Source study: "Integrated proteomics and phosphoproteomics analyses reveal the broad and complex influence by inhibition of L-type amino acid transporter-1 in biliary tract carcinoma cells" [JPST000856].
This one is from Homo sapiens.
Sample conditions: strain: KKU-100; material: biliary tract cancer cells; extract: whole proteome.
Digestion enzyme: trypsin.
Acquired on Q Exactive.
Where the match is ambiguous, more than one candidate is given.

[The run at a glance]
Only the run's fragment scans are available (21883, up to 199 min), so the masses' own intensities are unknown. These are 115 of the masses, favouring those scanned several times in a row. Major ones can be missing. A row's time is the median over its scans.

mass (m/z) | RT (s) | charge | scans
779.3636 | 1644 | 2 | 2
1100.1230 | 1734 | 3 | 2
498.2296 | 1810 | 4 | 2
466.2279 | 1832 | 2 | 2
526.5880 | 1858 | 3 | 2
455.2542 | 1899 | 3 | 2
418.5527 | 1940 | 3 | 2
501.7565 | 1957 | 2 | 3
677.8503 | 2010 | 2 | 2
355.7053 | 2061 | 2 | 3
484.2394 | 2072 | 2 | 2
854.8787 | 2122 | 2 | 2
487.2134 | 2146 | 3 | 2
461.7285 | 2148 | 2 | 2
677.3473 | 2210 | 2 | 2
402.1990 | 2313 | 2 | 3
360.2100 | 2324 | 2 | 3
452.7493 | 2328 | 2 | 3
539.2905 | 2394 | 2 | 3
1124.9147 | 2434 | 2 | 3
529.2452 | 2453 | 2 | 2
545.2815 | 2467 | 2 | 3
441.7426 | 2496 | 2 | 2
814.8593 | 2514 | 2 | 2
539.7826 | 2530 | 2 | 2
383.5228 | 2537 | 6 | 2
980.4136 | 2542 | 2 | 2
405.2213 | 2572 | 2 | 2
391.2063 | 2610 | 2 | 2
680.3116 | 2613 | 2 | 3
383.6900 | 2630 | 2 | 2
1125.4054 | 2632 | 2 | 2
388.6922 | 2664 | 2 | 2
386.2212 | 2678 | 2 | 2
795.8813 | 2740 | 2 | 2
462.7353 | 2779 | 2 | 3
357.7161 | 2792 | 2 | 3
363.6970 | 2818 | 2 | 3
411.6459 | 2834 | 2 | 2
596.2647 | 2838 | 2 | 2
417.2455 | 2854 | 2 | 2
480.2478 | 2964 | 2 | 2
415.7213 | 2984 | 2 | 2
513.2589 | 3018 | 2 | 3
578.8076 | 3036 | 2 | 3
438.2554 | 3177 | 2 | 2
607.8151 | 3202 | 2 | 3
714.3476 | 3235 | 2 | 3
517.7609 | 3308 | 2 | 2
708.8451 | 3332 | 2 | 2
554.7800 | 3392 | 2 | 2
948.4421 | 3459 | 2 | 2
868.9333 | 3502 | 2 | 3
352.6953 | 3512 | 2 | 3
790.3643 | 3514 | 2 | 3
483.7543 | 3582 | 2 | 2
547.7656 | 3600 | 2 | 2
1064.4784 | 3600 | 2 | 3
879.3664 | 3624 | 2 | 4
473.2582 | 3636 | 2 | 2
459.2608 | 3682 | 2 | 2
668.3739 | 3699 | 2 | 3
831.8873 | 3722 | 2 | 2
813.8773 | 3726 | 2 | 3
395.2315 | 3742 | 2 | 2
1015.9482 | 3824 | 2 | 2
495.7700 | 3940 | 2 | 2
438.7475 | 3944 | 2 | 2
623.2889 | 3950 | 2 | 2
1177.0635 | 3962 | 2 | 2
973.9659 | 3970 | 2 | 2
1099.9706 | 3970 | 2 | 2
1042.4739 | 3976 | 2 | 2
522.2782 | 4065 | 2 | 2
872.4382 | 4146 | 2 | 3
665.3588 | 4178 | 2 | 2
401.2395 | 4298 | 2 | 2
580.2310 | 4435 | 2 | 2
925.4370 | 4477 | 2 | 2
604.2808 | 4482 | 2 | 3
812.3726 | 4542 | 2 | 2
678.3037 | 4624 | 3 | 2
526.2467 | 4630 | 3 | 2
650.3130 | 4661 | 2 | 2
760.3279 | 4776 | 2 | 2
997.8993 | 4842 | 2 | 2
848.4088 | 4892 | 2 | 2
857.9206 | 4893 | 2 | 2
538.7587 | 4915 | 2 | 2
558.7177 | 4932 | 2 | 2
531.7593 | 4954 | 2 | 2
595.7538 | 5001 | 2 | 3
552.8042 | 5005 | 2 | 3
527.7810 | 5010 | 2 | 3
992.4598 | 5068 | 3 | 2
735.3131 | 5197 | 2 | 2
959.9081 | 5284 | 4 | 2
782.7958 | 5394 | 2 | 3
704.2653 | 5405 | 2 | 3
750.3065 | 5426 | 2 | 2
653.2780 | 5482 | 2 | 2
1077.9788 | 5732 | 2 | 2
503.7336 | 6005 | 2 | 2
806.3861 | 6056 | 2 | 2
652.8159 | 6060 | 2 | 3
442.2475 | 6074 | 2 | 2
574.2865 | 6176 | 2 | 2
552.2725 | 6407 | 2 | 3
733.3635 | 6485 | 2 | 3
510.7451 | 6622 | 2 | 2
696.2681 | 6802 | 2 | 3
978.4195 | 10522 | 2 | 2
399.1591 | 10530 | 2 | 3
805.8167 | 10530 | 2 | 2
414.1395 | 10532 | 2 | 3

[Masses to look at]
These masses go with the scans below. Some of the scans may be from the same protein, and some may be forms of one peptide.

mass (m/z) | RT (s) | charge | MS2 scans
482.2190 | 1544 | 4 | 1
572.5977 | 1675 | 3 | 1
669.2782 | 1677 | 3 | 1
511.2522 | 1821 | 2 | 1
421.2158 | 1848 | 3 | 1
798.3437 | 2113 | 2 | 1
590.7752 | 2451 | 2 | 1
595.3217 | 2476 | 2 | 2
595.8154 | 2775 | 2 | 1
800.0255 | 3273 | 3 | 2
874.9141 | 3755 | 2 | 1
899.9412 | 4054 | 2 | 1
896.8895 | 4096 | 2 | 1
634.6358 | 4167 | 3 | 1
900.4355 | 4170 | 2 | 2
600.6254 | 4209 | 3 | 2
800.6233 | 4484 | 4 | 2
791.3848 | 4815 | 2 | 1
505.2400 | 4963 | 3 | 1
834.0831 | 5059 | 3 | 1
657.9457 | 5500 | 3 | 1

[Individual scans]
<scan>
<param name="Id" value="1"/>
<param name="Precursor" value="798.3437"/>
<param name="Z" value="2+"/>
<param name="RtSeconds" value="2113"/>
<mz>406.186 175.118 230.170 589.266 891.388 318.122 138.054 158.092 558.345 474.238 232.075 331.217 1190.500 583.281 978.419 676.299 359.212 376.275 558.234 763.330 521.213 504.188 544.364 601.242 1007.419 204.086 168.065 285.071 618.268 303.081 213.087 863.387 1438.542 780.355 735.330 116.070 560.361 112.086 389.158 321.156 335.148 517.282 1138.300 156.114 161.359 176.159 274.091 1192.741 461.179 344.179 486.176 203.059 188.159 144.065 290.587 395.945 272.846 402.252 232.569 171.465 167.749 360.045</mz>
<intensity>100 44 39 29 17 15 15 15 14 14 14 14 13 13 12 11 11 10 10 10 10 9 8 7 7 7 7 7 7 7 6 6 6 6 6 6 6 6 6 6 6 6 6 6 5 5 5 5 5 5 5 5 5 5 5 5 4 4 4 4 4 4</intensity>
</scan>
Possible sequences: {"(+229.16)-EDDSSQSPN(+0.98)AC(+57.02)R": "99%"}
Peak assignments:
y3 406.186
y1 175.118
cleaved tag 230.170
b3 589.266
b6 891.388
y2-17 318.122
y1-17 158.092
b2 474.238
int(AC(+57.02)) 232.075
a1 331.217
b9 1190.500
b7 978.419
b4 676.299
b1 359.212
b5 763.330
y4 521.213
y4-17 504.188
y5-17 601.242
y9 1007.419
y5 618.268
int(PN(+0.98)) 213.087
a6 863.387
a5 735.330
imm. R-17 112.086
y3-17 389.158
y2 335.148

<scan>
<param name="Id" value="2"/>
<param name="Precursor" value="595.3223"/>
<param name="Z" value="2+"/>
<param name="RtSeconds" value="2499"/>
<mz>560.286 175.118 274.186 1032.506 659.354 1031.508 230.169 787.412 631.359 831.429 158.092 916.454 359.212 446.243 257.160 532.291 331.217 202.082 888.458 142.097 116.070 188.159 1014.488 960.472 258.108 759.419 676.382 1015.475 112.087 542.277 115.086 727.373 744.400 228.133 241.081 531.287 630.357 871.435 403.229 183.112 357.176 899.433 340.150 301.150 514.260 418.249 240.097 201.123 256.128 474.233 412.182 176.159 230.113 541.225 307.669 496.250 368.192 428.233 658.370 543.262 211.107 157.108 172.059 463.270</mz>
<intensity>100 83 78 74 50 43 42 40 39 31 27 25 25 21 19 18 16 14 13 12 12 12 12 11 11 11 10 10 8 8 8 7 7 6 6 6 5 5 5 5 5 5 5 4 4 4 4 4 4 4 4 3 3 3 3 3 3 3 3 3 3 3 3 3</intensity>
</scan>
Possible sequences: {"(+229.16)-ESNVQEVR": "99%"}
Peak assignments:
b3 560.286
y1 175.118
y2 274.186
b4 659.354
cleaved tag 230.169
b5 787.412
a4 631.359
y7 831.429
y1-17 158.092
b6 916.454
b1 359.212
b2 446.243
y2-17 257.160
a3 532.291
a1 331.217
int(SN) 202.082
a6 888.458
int(QE) 258.108
a5 759.419
imm. R-17 112.087
b3-18 542.277
y6-17 727.373
y6 744.400
int(VQ) 228.133
y4 531.287
y5 630.357
y3 403.229
int(VQE) 357.176
b6-17 899.433
int(SNV) 301.150
y4-17 514.260
a2 418.249
int(QE-18) 240.097
int(QE-28) 230.113
b2-18 428.233
b3-17 543.262
y1-18 157.108

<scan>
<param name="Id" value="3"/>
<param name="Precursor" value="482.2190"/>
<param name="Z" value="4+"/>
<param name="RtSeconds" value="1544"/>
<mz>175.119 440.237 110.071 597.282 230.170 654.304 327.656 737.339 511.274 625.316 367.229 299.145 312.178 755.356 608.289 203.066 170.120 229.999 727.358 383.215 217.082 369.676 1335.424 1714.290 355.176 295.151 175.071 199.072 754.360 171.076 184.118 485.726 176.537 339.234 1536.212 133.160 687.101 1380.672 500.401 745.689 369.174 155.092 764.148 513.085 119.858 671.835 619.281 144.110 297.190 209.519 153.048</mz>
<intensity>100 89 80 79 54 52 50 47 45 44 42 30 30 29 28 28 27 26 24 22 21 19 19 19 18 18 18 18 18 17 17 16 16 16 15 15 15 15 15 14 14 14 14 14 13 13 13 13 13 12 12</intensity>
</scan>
Possible sequences: {"(+229.16)-HDDGTQSDSENAGAHR": "99%"}
Peak assignments:
y1 175.119
y4 440.237
imm. H 110.071
b3 597.282
cleaved tag 230.170
b4 654.304
b4^2 327.656
b5-18 737.339
y5 511.274
y6 625.316
b1 367.229
b3^2 299.145
y2 312.178
b5 755.356
y6-17 608.289
int(SD) 203.066
a5 727.358
y3 383.215
int(SE) 217.082
y2-17 295.151
int(SD-28) 175.071
int(SE-18) 199.072
y7 754.360
b1^2 184.118
b7^2 485.726
a1 339.234
b5-18^2 369.174

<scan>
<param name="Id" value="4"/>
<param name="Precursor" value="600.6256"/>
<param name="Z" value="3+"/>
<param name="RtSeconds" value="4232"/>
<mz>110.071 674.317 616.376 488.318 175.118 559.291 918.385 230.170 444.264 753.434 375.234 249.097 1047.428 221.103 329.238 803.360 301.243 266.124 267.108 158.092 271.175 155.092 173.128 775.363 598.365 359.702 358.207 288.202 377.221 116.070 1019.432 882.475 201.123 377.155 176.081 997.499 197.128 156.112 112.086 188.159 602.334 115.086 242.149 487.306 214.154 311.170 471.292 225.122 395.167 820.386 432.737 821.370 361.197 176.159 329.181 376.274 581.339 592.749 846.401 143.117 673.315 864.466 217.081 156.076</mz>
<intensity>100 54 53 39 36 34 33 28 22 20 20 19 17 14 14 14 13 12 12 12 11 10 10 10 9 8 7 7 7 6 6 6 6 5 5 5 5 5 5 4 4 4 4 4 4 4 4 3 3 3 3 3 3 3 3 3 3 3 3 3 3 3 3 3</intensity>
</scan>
Possible sequences: {"(+229.16)-VDN(+0.98)DEN(+0.98)EHQLSLR": "99%"}
Peak assignments:
imm. H 110.071
b4 674.317
y5 616.376
y4 488.318
y1 175.118
b3 559.291
b6 918.385
cleaved tag 230.170
b2 444.264
y6 753.434
y3 375.234
int(EH-18) 249.097
b7 1047.428
b1 329.238
b5 803.360
a1 301.243
int(HQ) 266.124
int(EH) 267.108
y1-17 158.092
y2-17 271.175
int(LS-28) 173.128
a5 775.363
y5-18 598.365
y3-17 358.207
y2 288.202
y6^2 377.221
a7 1019.432
y7 882.475
int(LS) 201.123
int(EHQ-18) 377.155
y8 997.499
imm. R-17 112.086
int(QL) 242.149
int(QL-28) 214.154
int(QLS-18) 311.170
y4-17 471.292
int(EHQ) 395.167
y7-18^2 432.737
int(QLS) 329.181
b8^2 592.749
y7-18 864.466

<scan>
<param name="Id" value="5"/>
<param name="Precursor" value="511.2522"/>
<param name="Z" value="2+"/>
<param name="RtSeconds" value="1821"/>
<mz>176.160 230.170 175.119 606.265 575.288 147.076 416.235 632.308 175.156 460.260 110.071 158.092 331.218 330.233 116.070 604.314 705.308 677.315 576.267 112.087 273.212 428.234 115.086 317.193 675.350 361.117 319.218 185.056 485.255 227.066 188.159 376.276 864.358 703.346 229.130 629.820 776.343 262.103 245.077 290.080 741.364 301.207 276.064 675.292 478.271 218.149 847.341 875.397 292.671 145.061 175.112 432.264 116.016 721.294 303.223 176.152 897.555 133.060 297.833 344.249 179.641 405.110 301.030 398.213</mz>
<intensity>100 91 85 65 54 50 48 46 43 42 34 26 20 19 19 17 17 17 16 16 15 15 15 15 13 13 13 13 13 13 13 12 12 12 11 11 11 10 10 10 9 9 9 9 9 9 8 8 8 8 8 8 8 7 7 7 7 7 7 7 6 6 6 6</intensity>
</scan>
Possible sequences: {"(+229.16)-AN(+0.98)C(+57.02)EAAR": "99%"}
Peak assignments:
cleaved tag 230.170
y1 175.119
y5 606.265
b2 416.235
y1-17 158.092
b4 705.308
a4 677.315
b3 576.267
imm. R-17 112.087
a1 273.212
y3 317.193
int(C(+57.02)EA) 361.117
y2-17 229.130
b5 776.343
b1 301.207
y6 721.294
int(N(+0.98)C(+57.02)E) 405.110

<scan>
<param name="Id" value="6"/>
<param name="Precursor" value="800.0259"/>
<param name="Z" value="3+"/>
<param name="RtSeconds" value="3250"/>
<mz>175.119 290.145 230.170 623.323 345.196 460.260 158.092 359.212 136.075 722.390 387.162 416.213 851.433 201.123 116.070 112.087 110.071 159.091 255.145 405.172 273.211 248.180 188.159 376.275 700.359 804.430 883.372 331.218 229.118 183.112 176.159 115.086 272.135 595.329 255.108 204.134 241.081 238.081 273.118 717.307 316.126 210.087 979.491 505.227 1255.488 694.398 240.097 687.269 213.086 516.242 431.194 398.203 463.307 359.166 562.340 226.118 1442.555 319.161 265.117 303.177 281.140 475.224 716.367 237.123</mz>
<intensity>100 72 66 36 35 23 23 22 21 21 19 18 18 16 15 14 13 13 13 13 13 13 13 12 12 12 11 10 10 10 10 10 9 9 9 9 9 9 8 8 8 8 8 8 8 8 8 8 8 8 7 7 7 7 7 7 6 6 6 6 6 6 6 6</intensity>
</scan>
Possible sequences: {"(+229.16)-ETYVEQEQGEN(+0.98)ANDRN(+0.98)DR": "80%", "(+229.16)-ETYVEQEQ(+0.98)GENANDRN(+0.98)DR": "10%"}
Too few site-determining ions to place the modification firmly.
Peak assignments (top candidate):
y1 175.119
y2 290.145
cleaved tag 230.170
b3 623.323
b2 460.260
y1-17 158.092
b1 359.212
imm. Y 136.075
b4 722.390
y3-18 387.162
b5 851.433
int(VE-28) 201.123
imm. R-17 112.087
y3 405.172
a1 331.218
int(VE) 229.118
y2-18 272.135
a3 595.329
y2-17 273.118
b6 979.491
a4 694.398
y7^2 431.194
int(TY) 265.117
y4^2 281.140
int(TY-28) 237.123

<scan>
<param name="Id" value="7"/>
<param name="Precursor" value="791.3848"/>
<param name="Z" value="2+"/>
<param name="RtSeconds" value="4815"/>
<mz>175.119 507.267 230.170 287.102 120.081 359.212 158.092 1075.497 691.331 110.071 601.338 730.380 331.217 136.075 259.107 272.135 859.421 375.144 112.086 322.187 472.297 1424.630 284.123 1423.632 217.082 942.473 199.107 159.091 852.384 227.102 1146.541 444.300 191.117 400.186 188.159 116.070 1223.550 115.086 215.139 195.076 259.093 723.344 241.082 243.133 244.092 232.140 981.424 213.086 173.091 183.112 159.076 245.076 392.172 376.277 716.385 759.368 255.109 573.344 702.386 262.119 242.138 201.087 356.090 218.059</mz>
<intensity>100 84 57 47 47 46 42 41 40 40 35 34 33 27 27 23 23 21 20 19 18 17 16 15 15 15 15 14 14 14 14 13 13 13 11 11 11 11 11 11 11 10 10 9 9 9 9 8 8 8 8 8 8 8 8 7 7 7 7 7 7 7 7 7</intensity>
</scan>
Possible sequences: {"(+229.16)-ELEEETN(+0.98)AFNR": "99%"}
Peak assignments:
y1 175.119
y4 507.267
cleaved tag 230.170
imm. F 120.081
b1 359.212
y1-17 158.092
b7 1075.497
b3 601.338
b4 730.380
a1 331.217
y2-17 272.135
b5 859.421
imm. R-17 112.086
b2 472.297
int(TN(+0.98)) 217.082
y7 852.384
b8 1146.541
a2 444.300
y10 1223.550
int(LE-28) 215.139
int(EE) 259.093
y6 723.344
int(EE-18) 241.082
int(LE) 243.133
y8 981.424
a3 573.344
a4 702.386
int(FN) 262.119

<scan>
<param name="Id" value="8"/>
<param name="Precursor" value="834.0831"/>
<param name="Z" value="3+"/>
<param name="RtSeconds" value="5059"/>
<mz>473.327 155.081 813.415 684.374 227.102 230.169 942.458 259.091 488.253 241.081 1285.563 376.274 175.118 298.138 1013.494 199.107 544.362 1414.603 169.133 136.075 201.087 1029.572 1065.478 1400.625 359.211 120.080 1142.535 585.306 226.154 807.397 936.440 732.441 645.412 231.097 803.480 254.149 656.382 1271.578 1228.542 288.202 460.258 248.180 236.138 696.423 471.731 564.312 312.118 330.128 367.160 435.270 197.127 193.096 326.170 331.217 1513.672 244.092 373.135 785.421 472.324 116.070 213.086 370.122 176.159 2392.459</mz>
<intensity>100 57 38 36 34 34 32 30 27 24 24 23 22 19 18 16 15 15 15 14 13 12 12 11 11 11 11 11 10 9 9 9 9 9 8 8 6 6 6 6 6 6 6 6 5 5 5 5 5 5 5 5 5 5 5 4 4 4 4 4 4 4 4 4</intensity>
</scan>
Possible sequences: {"(+229.16)-EEPVEEAEEEAPEASTAPK(+229.16)": "99%"}
Peak assignments:
y2 473.327
b5 813.415
b4 684.374
int(EP) 227.102
cleaved tag 230.169
b6 942.458
int(EE) 259.091
b2 488.253
int(EE-18) 241.081
y1 376.274
int(EAP) 298.138
b7 1013.494
int(EP-28) 199.107
y3 544.362
int(PV-28) 169.133
int(EA) 201.087
y8 1029.572
b10 1400.625
b1 359.211
b8 1142.535
b3 585.306
y5 732.441
y4 645.412
int(EE-28) 231.097
y6 803.480
a4 656.382
b9 1271.578
a2 460.258
int(EEA-18) 312.118
int(EEA) 330.128
int(PV) 197.127
int(EPV) 326.170
a1 331.217
a5 785.421

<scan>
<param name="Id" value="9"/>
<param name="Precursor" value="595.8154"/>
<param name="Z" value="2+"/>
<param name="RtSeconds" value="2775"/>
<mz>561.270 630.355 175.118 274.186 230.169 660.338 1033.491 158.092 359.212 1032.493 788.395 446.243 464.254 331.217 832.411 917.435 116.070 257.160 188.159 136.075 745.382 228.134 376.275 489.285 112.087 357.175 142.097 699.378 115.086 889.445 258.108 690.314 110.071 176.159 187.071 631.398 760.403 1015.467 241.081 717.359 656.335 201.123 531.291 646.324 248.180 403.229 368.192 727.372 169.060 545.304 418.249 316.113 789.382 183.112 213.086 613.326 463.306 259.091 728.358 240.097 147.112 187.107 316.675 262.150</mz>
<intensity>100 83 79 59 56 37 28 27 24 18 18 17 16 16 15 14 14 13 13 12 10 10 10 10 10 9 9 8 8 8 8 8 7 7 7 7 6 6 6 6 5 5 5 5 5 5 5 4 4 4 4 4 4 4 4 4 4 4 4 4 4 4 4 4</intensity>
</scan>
Against scan 2, this peptide measures about 0.99 Da heavier. Shared peaks include that scan's b1, b2, y1, y2, y3, y4 and y5. Shifted by that mass: that scan's b3 to 561.270, b4 to 660.338, b5 to 788.395, b6 to 917.435, y6 to 745.382.
Possible sequences: {"(+229.16)-ESN(+0.98)VQEVR": "99%"}
Peak assignments:
b3 561.270
y5 630.355
y1 175.118
y2 274.186
cleaved tag 230.169
b4 660.338
y1-17 158.092
b1 359.212
b5 788.395
b2 446.243
a1 331.217
y7 832.411
b6 917.435
y2-17 257.160
y6 745.382
int(VQ) 228.134
imm. R-17 112.087
int(VQE) 357.175
a6 889.445
int(QE) 258.108
a5 760.403
y4 531.291
y3 403.229
y6-18 727.372
a2 418.249
y5-17 613.326
y6-17 728.358
int(QE-18) 240.097

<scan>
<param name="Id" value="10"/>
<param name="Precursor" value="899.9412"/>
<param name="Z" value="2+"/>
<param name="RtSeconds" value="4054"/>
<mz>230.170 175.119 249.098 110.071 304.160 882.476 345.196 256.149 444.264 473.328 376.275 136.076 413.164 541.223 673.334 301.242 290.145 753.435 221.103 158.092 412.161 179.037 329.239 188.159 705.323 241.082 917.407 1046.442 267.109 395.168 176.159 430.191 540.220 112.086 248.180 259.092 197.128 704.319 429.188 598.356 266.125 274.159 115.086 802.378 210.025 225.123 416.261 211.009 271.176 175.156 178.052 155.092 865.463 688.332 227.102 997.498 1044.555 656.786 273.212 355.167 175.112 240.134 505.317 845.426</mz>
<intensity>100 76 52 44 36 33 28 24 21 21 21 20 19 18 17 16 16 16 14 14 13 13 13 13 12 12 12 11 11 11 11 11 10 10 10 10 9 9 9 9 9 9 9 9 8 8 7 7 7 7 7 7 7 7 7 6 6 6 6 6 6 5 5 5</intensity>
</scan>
Compared with scan 4, the neutral mass is about 0.99 Da lighter. The peaks in common include that scan's b1, b2, y1, y6, y7 and y8. Shifted by that mass: scan 4's b4 to 673.334, b5 to 802.378, b6 to 917.407, b7 to 1046.442.
Possible sequences: {"(+229.16)-VDNDEN(+0.98)EHQLSLR": "99%"}
Peak assignments:
cleaved tag 230.170
y1 175.119
imm. H 110.071
y7 882.476
b2 444.264
b4 673.334
a1 301.242
y6 753.435
y1-17 158.092
b1 329.239
b6 917.407
b7 1046.442
int(EHQ) 395.168
imm. R-17 112.086
b10-17^2 704.319
b5 802.378
y2-17 271.176
y8 997.498

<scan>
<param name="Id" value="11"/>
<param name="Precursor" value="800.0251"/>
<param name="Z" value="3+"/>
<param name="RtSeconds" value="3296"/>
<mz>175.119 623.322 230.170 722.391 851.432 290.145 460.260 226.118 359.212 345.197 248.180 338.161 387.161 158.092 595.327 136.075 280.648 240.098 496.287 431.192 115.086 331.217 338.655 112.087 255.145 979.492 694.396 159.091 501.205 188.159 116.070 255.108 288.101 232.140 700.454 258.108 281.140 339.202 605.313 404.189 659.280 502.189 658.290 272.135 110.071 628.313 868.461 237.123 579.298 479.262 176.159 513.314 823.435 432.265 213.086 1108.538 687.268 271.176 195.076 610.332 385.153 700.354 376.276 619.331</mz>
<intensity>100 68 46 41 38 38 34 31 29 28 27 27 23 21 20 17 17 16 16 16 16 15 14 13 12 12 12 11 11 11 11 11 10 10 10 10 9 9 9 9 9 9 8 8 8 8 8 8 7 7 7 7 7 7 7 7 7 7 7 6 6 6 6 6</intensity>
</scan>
Possible sequences: {"(+229.16)-ETYVEQEQGEN(+0.98)AN(+0.98)DRNDR": "70%", "(+229.16)-ETYVEQEQGEN(+0.98)ANDRN(+0.98)DR": "15%", "(+229.16)-ETYVEQEQGENAN(+0.98)DRN(+0.98)DR": "10%"}
Too few site-determining ions to place the modification firmly.
Peak assignments (top candidate):
y1 175.119
b3 623.322
cleaved tag 230.170
b4 722.391
b5 851.432
y2 290.145
b2 460.260
b1 359.212
y5^2 338.161
y3-17 387.161
y1-17 158.092
a3 595.327
imm. Y 136.075
y4^2 280.648
int(EQ-18) 240.098
y7^2 431.192
a1 331.217
imm. R-17 112.087
b6 979.492
a4 694.396
int(N(+0.98)DRN) 501.205
int(EQ) 258.108
b3-18 605.313
y3 404.189
y5-17 658.290
y2-18 272.135
a5 823.435
a2 432.265
b7 1108.538

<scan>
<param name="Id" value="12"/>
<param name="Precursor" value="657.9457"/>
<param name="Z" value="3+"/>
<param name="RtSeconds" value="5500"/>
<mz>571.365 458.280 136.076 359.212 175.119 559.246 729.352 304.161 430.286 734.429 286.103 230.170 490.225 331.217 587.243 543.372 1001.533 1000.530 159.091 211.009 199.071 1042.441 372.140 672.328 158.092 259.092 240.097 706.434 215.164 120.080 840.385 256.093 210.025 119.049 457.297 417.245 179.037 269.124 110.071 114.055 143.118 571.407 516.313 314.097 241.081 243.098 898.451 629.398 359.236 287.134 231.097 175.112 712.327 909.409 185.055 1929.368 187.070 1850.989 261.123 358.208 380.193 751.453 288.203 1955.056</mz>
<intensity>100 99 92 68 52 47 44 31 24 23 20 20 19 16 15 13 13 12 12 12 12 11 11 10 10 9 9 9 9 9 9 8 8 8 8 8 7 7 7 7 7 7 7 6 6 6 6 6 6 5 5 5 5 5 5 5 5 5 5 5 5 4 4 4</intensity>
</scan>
Possible sequences: {"(+229.16)-EVLYDS(+79.97)EGLS(+79.97)GEER": "98%"}
Peak assignments:
b3 571.365
b2 458.280
imm. Y 136.076
b1 359.212
y1 175.119
y5-98 559.246
y7-98 729.352
y2 304.161
a2 430.286
b4 734.429
cleaved tag 230.170
y4 490.225
a1 331.217
a3 543.372
y6-98 672.328
y1-17 158.092
int(EE) 259.092
a4 706.434
int(EE-18) 241.081
y2-17 287.134
int(EE-28) 231.097
int(EG) 187.070

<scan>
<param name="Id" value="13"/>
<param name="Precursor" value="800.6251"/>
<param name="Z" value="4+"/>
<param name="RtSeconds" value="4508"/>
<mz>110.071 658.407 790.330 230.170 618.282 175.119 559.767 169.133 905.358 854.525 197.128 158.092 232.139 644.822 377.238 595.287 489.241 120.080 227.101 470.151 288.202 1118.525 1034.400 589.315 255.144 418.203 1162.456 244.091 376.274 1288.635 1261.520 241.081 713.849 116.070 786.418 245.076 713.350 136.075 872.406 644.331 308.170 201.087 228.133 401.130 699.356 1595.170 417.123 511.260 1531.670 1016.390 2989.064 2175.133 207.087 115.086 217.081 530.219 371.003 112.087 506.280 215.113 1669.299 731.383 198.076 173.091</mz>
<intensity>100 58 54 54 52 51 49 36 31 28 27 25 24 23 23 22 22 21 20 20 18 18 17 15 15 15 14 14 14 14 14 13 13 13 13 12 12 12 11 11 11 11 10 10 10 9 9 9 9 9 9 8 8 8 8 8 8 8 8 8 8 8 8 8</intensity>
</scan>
Possible sequences: {"(+229.16)-FPDREEN(+0.98)AVHSTEPVVQEN(+0.98)GDEAGEGR": "90%"}
Peak assignments:
imm. H 110.071
y8 790.330
cleaved tag 230.170
y6 618.282
y1 175.119
b7^2 559.767
int(PV-28) 169.133
y9 905.358
int(PV) 197.128
y1-17 158.092
y2 232.139
b9^2 644.822
b1 377.238
b8^2 595.287
y5 489.241
imm. F 120.080
int(EP) 227.101
b7 1118.525
y10 1034.400
b3 589.315
y4 418.203
y11 1162.456
int(GEG) 244.091
b9 1288.635
y12 1261.520
b10^2 M+1 713.849
int(EN(+0.98)) 245.076
b10^2 713.350
int(AVH) 308.170
int(EA) 201.087
int(VQ) 228.133
int(EN(+0.98)GD) 417.123
y10-18 1016.390
int(EN(+0.98)-28) 217.081
int(DREE) 530.219
imm. R-17 112.087
y2-17 215.113
int(EA-28) 173.091

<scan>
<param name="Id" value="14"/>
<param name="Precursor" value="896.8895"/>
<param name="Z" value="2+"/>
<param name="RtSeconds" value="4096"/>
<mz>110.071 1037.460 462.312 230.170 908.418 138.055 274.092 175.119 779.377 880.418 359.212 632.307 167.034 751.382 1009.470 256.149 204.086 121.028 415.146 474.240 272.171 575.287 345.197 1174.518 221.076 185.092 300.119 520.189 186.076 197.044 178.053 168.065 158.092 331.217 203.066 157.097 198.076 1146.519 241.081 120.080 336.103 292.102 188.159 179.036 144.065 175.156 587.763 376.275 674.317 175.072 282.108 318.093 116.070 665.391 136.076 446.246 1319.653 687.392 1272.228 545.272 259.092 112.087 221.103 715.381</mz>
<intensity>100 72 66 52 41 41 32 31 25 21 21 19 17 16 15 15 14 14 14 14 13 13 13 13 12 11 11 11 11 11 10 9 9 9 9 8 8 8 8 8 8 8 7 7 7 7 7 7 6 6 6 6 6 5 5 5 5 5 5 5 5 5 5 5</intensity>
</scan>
Possible sequences: {"(+229.16)-ESEGFEEHVPSDN(+0.98)S": "98%"}
Peak assignments:
imm. H 110.071
b7 1037.460
cleaved tag 230.170
b6 908.418
b5 779.377
a6 880.418
b1 359.212
b4 632.307
a5 751.382
a7 1009.470
int(PSDN(+0.98)) 415.146
b3 575.287
b8 1174.518
y2 221.076
int(PSD) 300.119
y5 520.189
a1 331.217
y2-18 203.066
a8 1146.519
imm. F 120.080
y3 336.103
b8^2 587.763
int(PSD-18) 282.108
y3-18 318.093
b2 446.246

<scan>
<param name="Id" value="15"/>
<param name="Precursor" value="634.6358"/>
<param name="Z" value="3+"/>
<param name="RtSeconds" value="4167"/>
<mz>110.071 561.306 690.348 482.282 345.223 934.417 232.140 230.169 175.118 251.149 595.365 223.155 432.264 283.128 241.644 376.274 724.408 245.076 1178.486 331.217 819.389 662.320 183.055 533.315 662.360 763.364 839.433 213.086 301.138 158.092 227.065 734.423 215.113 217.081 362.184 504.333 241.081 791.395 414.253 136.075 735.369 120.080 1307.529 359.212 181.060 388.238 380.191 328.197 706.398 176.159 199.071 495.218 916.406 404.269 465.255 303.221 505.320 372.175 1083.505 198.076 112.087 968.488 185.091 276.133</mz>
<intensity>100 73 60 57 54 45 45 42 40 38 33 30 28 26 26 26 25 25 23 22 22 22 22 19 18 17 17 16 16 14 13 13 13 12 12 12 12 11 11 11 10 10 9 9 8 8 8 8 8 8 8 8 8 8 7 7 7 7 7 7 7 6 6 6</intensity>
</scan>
Possible sequences: {"(+229.16)-TTEEEDEDELHIGR": "99%"}
Peak assignments:
imm. H 110.071
b3 561.306
b4 690.348
y4 482.282
y3 345.223
b6 934.417
y2 232.140
cleaved tag 230.169
y1 175.118
int(LH) 251.149
y5 595.365
int(LH-28) 223.155
b2 432.264
y4^2 241.644
y6 724.408
int(ED) 245.076
b8 1178.486
b1 331.217
b5 819.389
a3 533.315
y7 839.433
y1-17 158.092
int(ED-18) 227.065
y2-17 215.113
int(ED-28) 217.081
a5 791.395
b2-18 414.253
b9 1307.529
int(ELH) 380.191
y3-17 328.197
y6-18 706.398
int(DELH) 495.218
b6-18 916.406
a2 404.269
y4-17 465.255
a1 303.221
y9 1083.505
imm. R-17 112.087

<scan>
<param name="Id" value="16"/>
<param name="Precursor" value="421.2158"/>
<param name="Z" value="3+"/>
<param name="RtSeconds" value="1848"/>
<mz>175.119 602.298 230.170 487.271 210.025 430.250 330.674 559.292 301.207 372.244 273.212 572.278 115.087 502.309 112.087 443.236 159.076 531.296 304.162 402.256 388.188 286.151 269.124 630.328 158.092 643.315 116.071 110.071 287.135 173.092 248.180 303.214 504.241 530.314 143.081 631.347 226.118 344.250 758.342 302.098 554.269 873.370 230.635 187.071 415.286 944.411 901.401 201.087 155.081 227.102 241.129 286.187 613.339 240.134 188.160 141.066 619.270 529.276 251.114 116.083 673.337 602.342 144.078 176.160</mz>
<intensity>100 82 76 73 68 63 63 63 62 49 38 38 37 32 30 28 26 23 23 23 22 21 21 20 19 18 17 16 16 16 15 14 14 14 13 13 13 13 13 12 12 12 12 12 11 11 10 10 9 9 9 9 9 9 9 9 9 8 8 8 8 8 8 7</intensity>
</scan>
Possible sequences: {"(+229.16)-AADDAERER": "99%"}
Peak assignments:
y1 175.119
b4 602.298
cleaved tag 230.170
b3 487.271
y5^2 330.674
b1 301.207
b2 372.244
a1 273.212
y4-17 572.278
imm. R-17 112.087
y3-17 443.236
int(AD-28) 159.076
y2 304.162
y6^2 388.188
y2-18 286.151
y1-17 158.092
y5-17 643.315
y2-17 287.135
int(AE-28) 173.092
a2 344.250
y6-17 758.342
int(ADD) 302.098
y7-17 873.370
y3^2 230.635
int(AD) 187.071
y8-17 944.411
int(AE) 201.087
b5 673.337

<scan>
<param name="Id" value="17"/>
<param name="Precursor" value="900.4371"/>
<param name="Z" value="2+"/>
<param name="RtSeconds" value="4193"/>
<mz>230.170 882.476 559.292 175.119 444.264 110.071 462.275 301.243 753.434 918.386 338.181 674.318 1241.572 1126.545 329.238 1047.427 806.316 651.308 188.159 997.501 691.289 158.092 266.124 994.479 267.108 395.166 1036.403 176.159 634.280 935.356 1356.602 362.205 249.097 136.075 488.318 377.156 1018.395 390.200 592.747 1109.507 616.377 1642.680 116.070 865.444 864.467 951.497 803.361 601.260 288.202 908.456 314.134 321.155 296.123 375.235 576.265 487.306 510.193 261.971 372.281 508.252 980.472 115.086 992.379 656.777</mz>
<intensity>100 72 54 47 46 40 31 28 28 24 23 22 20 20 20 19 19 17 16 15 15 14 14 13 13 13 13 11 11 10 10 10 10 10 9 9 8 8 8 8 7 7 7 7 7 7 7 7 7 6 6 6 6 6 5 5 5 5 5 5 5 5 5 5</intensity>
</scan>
Same neutral mass as scan 4, at another charge. Shared peaks include scan 4's y1, y2, y3, y4, y5, y6, y7 and y8.
Possible sequences: {"(+229.16)-VDN(+0.98)DEN(+0.98)EHQLSLR": "99%"}
Peak assignments:
cleaved tag 230.170
y7 882.476
b3 559.292
y1 175.119
b2 444.264
imm. H 110.071
a1 301.243
y6 753.434
b6 918.386
b4 674.318
y10 1241.572
y9 1126.545
b1 329.238
b7 1047.427
y8 997.501
y1-17 158.092
int(HQ) 266.124
int(EH) 267.108
int(EHQ) 395.166
y11 1356.602
int(EH-18) 249.097
y4 488.318
int(EHQ-18) 377.156
b8^2 592.747
y5 616.377
y7-17 865.444
y7-18 864.467
b5 803.361
y2 288.202
y3 375.235
int(N(+0.98)EHQ) 510.193
int(EHQL) 508.252
y8-17 980.472
b9^2 656.777

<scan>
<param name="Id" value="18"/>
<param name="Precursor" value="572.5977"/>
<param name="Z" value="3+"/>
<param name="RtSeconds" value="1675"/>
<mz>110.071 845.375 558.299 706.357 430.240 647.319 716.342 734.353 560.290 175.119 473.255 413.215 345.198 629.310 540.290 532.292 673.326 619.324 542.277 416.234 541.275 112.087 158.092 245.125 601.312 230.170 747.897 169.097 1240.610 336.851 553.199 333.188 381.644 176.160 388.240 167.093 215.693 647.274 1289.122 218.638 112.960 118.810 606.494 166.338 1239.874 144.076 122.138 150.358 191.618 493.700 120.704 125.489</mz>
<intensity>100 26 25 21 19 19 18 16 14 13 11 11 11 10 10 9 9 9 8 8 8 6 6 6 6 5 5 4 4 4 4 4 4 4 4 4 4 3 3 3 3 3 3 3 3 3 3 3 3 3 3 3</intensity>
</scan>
Possible sequences: {"(+229.16)-DAGSSSHGDDQPASR": "99%"}
Peak assignments:
imm. H 110.071
y8 845.375
y5 558.299
a6 706.357
y4 430.240
b5 647.319
b6-18 716.342
b6 734.353
b4 560.290
y1 175.119
b3 473.255
y4-17 413.215
b1 345.198
b5-18 629.310
y5-18 540.290
a4 532.292
y6 673.326
a5 619.324
b4-18 542.277
b2 416.234
y5-17 541.275
imm. R-17 112.087
y1-17 158.092
y2-17 245.125
cleaved tag 230.170
int(PA) 169.097
y3 333.188
a2 388.240

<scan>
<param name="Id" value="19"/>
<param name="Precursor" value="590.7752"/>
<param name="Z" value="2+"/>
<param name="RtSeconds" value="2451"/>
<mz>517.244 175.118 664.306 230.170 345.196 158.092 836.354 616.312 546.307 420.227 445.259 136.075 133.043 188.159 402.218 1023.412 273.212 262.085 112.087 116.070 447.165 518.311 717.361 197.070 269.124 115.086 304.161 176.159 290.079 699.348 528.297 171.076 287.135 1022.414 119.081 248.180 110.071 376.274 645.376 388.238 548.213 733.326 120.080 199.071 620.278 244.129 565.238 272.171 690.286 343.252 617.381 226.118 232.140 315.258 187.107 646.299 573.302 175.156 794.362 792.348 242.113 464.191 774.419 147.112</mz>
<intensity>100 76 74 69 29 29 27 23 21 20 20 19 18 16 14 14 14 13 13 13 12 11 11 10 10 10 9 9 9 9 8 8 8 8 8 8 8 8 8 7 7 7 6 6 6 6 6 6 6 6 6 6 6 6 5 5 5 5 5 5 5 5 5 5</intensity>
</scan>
Possible sequences: {"(+229.16)-DGN(+0.98)VTC(+57.02)ER": "99%"}
Peak assignments:
b3 517.244
y1 175.118
y5 664.306
cleaved tag 230.170
b1 345.196
y1-17 158.092
y7 836.354
b4 616.312
imm. C(cam) 133.043
b2 402.218
int(TC(+57.02)) 262.085
imm. R-17 112.087
y3-17 447.165
b5 717.361
y2 304.161
int(C(+57.02)E) 290.079
b5-18 699.348
y2-17 287.135
y4-17 548.213
y4 565.238
y5-18 646.299
y3 464.191

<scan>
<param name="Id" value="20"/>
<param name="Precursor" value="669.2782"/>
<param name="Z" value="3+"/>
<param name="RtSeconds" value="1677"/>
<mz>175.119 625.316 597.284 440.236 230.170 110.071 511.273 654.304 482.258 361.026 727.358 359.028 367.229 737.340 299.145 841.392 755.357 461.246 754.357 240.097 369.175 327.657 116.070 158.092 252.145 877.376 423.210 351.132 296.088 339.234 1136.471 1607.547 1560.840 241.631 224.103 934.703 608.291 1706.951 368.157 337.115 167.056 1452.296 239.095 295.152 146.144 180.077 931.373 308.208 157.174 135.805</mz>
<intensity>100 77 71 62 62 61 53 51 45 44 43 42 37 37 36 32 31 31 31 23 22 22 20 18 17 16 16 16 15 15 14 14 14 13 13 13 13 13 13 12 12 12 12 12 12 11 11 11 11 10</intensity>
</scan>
Compared with scan 3, the neutral mass is about 79.97 Da heavier. Recurring here: that scan's b4, b4^2, b5, y1, y4, y5, y6 and y7.
Possible sequences: {"(+229.16)-HDDGTQS(+79.97)DSENAGAHR": "75%", "(+229.16)-HDDGT(+79.97)QSDSENAGAHR": "20%"}
Too few site-determining ions to place the modification firmly.
Peak assignments (top candidate):
y1 175.119
y6 625.316
b3 597.284
y4 440.236
cleaved tag 230.170
imm. H 110.071
y5 511.273
b4 654.304
b2 482.258
a5 727.358
b1 367.229
b5-18 737.340
b3^2 299.145
y8 841.392
b5 755.357
y7 754.357
b5-18^2 369.175
b4^2 327.657
y1-17 158.092
y4-17 423.210
a1 339.234
b2^2 241.631
y6-17 608.291
y2-17 295.152

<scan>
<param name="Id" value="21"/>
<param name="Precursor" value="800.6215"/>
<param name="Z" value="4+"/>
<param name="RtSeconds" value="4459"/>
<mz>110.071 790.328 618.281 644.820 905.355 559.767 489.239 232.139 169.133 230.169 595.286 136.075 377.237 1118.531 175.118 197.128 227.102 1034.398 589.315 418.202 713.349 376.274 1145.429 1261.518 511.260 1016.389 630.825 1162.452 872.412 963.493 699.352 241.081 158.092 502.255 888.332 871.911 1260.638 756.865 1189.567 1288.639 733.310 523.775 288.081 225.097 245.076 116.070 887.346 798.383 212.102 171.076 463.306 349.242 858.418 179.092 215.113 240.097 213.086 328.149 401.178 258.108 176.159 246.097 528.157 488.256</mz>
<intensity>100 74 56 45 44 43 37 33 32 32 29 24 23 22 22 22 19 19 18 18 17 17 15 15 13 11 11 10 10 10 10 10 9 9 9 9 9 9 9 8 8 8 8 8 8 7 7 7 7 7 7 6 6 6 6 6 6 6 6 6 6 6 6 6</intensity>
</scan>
The same precursor as scan 13. Recurring here: scan 13's y4, y5, y6, y8, y9, y10, y11 and y12.
Possible sequences: {"(+229.16)-FPDREEN(+0.98)AVHSTEPVVQEN(+0.98)GDEAGEGR": "99%"}
Peak assignments:
imm. H 110.071
y8 790.328
y6 618.281
b9^2 644.820
y9 905.355
b7^2 559.767
y5 489.239
y2 232.139
int(PV-28) 169.133
cleaved tag 230.169
b8^2 595.286
b1 377.237
b7 1118.531
y1 175.118
int(PV) 197.128
int(EP) 227.102
y10 1034.398
b3 589.315
y4 418.202
b10^2 713.349
y11-17 1145.429
y12 1261.518
y10-18 1016.389
y11 1162.452
b13^2 M+1 872.412
y1-17 158.092
b6^2 502.255
y9-17 888.332
b13^2 871.911
a9 1260.638
b11^2 756.865
b8 1189.567
b9 1288.639
y7 733.310
int(N(+0.98)GD) 288.081
int(HS) 225.097
int(EN(+0.98)) 245.076
y9-18 887.346
b12-18^2 798.383
a1 349.242
y2-17 215.113
int(QE-18) 240.097
int(PD) 213.086
int(TEP) 328.149
y4-17 401.178
int(QE) 258.108

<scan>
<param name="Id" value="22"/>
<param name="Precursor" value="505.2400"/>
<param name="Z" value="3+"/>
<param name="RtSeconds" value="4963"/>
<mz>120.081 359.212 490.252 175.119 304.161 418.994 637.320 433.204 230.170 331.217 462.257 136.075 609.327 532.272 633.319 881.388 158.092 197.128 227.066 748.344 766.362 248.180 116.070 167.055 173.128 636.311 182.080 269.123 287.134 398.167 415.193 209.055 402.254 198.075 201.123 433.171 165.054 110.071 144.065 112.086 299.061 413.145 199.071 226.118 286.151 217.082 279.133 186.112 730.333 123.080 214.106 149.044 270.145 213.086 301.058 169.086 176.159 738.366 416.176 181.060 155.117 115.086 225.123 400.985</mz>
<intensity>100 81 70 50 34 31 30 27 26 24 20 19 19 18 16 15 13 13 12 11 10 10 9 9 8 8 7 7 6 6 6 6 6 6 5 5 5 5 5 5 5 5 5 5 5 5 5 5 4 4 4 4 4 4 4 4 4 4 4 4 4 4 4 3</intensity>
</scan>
Possible sequences: {"(+229.16)-EMFEDTVEER": "99%"}
Peak assignments:
imm. F 120.081
b1 359.212
b2 490.252
y1 175.119
y2 304.161
b3 637.320
y3 433.204
cleaved tag 230.170
a1 331.217
a2 462.257
a3 609.327
y4 532.272
y5 633.319
b5 881.388
y1-17 158.092
y6 748.344
b4 766.362
int(TV-28) 173.128
y2-17 287.134
y3-18 415.193
int(TV) 201.123
imm. R-17 112.086
int(DT-18) 199.071
y2-18 286.151
int(DT) 217.082
y6-18 730.333
a4 738.366
y3-17 416.176

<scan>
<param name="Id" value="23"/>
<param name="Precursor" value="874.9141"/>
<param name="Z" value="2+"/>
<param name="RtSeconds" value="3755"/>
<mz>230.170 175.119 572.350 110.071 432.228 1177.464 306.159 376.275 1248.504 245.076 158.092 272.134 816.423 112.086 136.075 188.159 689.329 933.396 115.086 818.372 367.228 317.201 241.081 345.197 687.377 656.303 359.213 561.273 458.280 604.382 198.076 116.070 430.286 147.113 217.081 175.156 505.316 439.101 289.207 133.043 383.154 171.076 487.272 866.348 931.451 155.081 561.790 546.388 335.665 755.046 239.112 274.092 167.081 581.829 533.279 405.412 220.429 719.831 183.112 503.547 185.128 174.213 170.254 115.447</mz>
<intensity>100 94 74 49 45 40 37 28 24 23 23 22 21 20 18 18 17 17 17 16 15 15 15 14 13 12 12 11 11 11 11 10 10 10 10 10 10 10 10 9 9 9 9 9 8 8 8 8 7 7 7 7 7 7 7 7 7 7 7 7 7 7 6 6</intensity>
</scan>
Possible sequences: {"(+229.16)-SDEQEDEDAIVNR": "99%"}
Peak assignments:
cleaved tag 230.170
y1 175.119
y5 572.350
b2 432.228
b8 1177.464
b9 1248.504
int(DE) 245.076
y1-17 158.092
y2-17 272.134
y7 816.423
imm. R-17 112.086
b4 689.329
b6 933.396
b5 818.372
b1 317.201
y6 687.377
b3 561.273
int(DE-28) 217.081
a1 289.207
y8 931.451
a3 533.279
int(AI) 185.128

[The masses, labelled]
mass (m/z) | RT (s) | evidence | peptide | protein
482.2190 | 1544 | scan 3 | (+229.16)-HDDGTQSDSENAGAHR | CEP170
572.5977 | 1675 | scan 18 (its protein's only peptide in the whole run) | (+229.16)-DAGSSSHGDDQPASR | KATNIP (rests on one peptide)
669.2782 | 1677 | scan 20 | (+229.16)-HDDGTQS(+79.97)DSENAGAHR (site uncertain) | CEP170
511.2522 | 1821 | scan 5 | (+229.16)-AN(+0.98)C(+57.02)EAAR | HDLBP
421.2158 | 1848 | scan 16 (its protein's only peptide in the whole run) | (+229.16)-AADDAERER | CSNK1D (rests on one peptide)
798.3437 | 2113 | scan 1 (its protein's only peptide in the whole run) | (+229.16)-EDDSSQSPN(+0.98)AC(+57.02)R | ERGIC2 (rests on one peptide)
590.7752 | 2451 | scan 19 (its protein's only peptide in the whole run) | (+229.16)-DGN(+0.98)VTC(+57.02)ER | FSCN1 (rests on one peptide)
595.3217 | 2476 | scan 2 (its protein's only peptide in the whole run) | (+229.16)-ESNVQEVR | PPP2CA (or a close relative) (rests on one peptide)
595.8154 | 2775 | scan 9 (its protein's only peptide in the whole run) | (+229.16)-ESN(+0.98)VQEVR | PPP2CA (or a close relative) (rests on one peptide)
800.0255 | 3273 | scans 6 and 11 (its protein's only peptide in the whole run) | (+229.16)-ETYVEQEQGEN(+0.98)ANDRN(+0.98)DR (site uncertain) | DIS3 (rests on one peptide)
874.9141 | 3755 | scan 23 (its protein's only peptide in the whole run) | (+229.16)-SDEQEDEDAIVNR | LMBR1 (rests on one peptide)
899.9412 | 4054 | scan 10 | (+229.16)-VDNDEN(+0.98)EHQLSLR | NPM1
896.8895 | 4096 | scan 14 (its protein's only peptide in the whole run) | (+229.16)-ESEGFEEHVPSDN(+0.98)S | YPEL5 (rests on one peptide)
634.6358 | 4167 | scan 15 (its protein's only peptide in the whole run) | (+229.16)-TTEEEDEDELHIGR | LRP8 (rests on one peptide)
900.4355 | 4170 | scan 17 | (+229.16)-VDN(+0.98)DEN(+0.98)EHQLSLR | NPM1
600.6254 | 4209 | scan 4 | (+229.16)-VDN(+0.98)DEN(+0.98)EHQLSLR | NPM1
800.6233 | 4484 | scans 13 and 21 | (+229.16)-FPDREEN(+0.98)AVHSTEPVVQEN(+0.98)GDEAGEGR | HDLBP
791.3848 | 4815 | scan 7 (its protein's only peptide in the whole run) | (+229.16)-ELEEETN(+0.98)AFNR | SEPTIN8 (rests on one peptide)
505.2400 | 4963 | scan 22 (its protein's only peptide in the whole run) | (+229.16)-EMFEDTVEER | RBBP7 (rests on one peptide)
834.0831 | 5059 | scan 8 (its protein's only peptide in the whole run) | (+229.16)-EEPVEEAEEEAPEASTAPK(+229.16) | ZBTB21 (rests on one peptide)
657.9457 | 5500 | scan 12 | (+229.16)-EVLYDS(+79.97)EGLS(+79.97)GEER | SCAF1

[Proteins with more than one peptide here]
- Scans 5, 13 and 21: 2 peptides of Vigilin (HDLBP, Q00341). These scans cover residues 634-640 and 909-935 of its 1268 residues.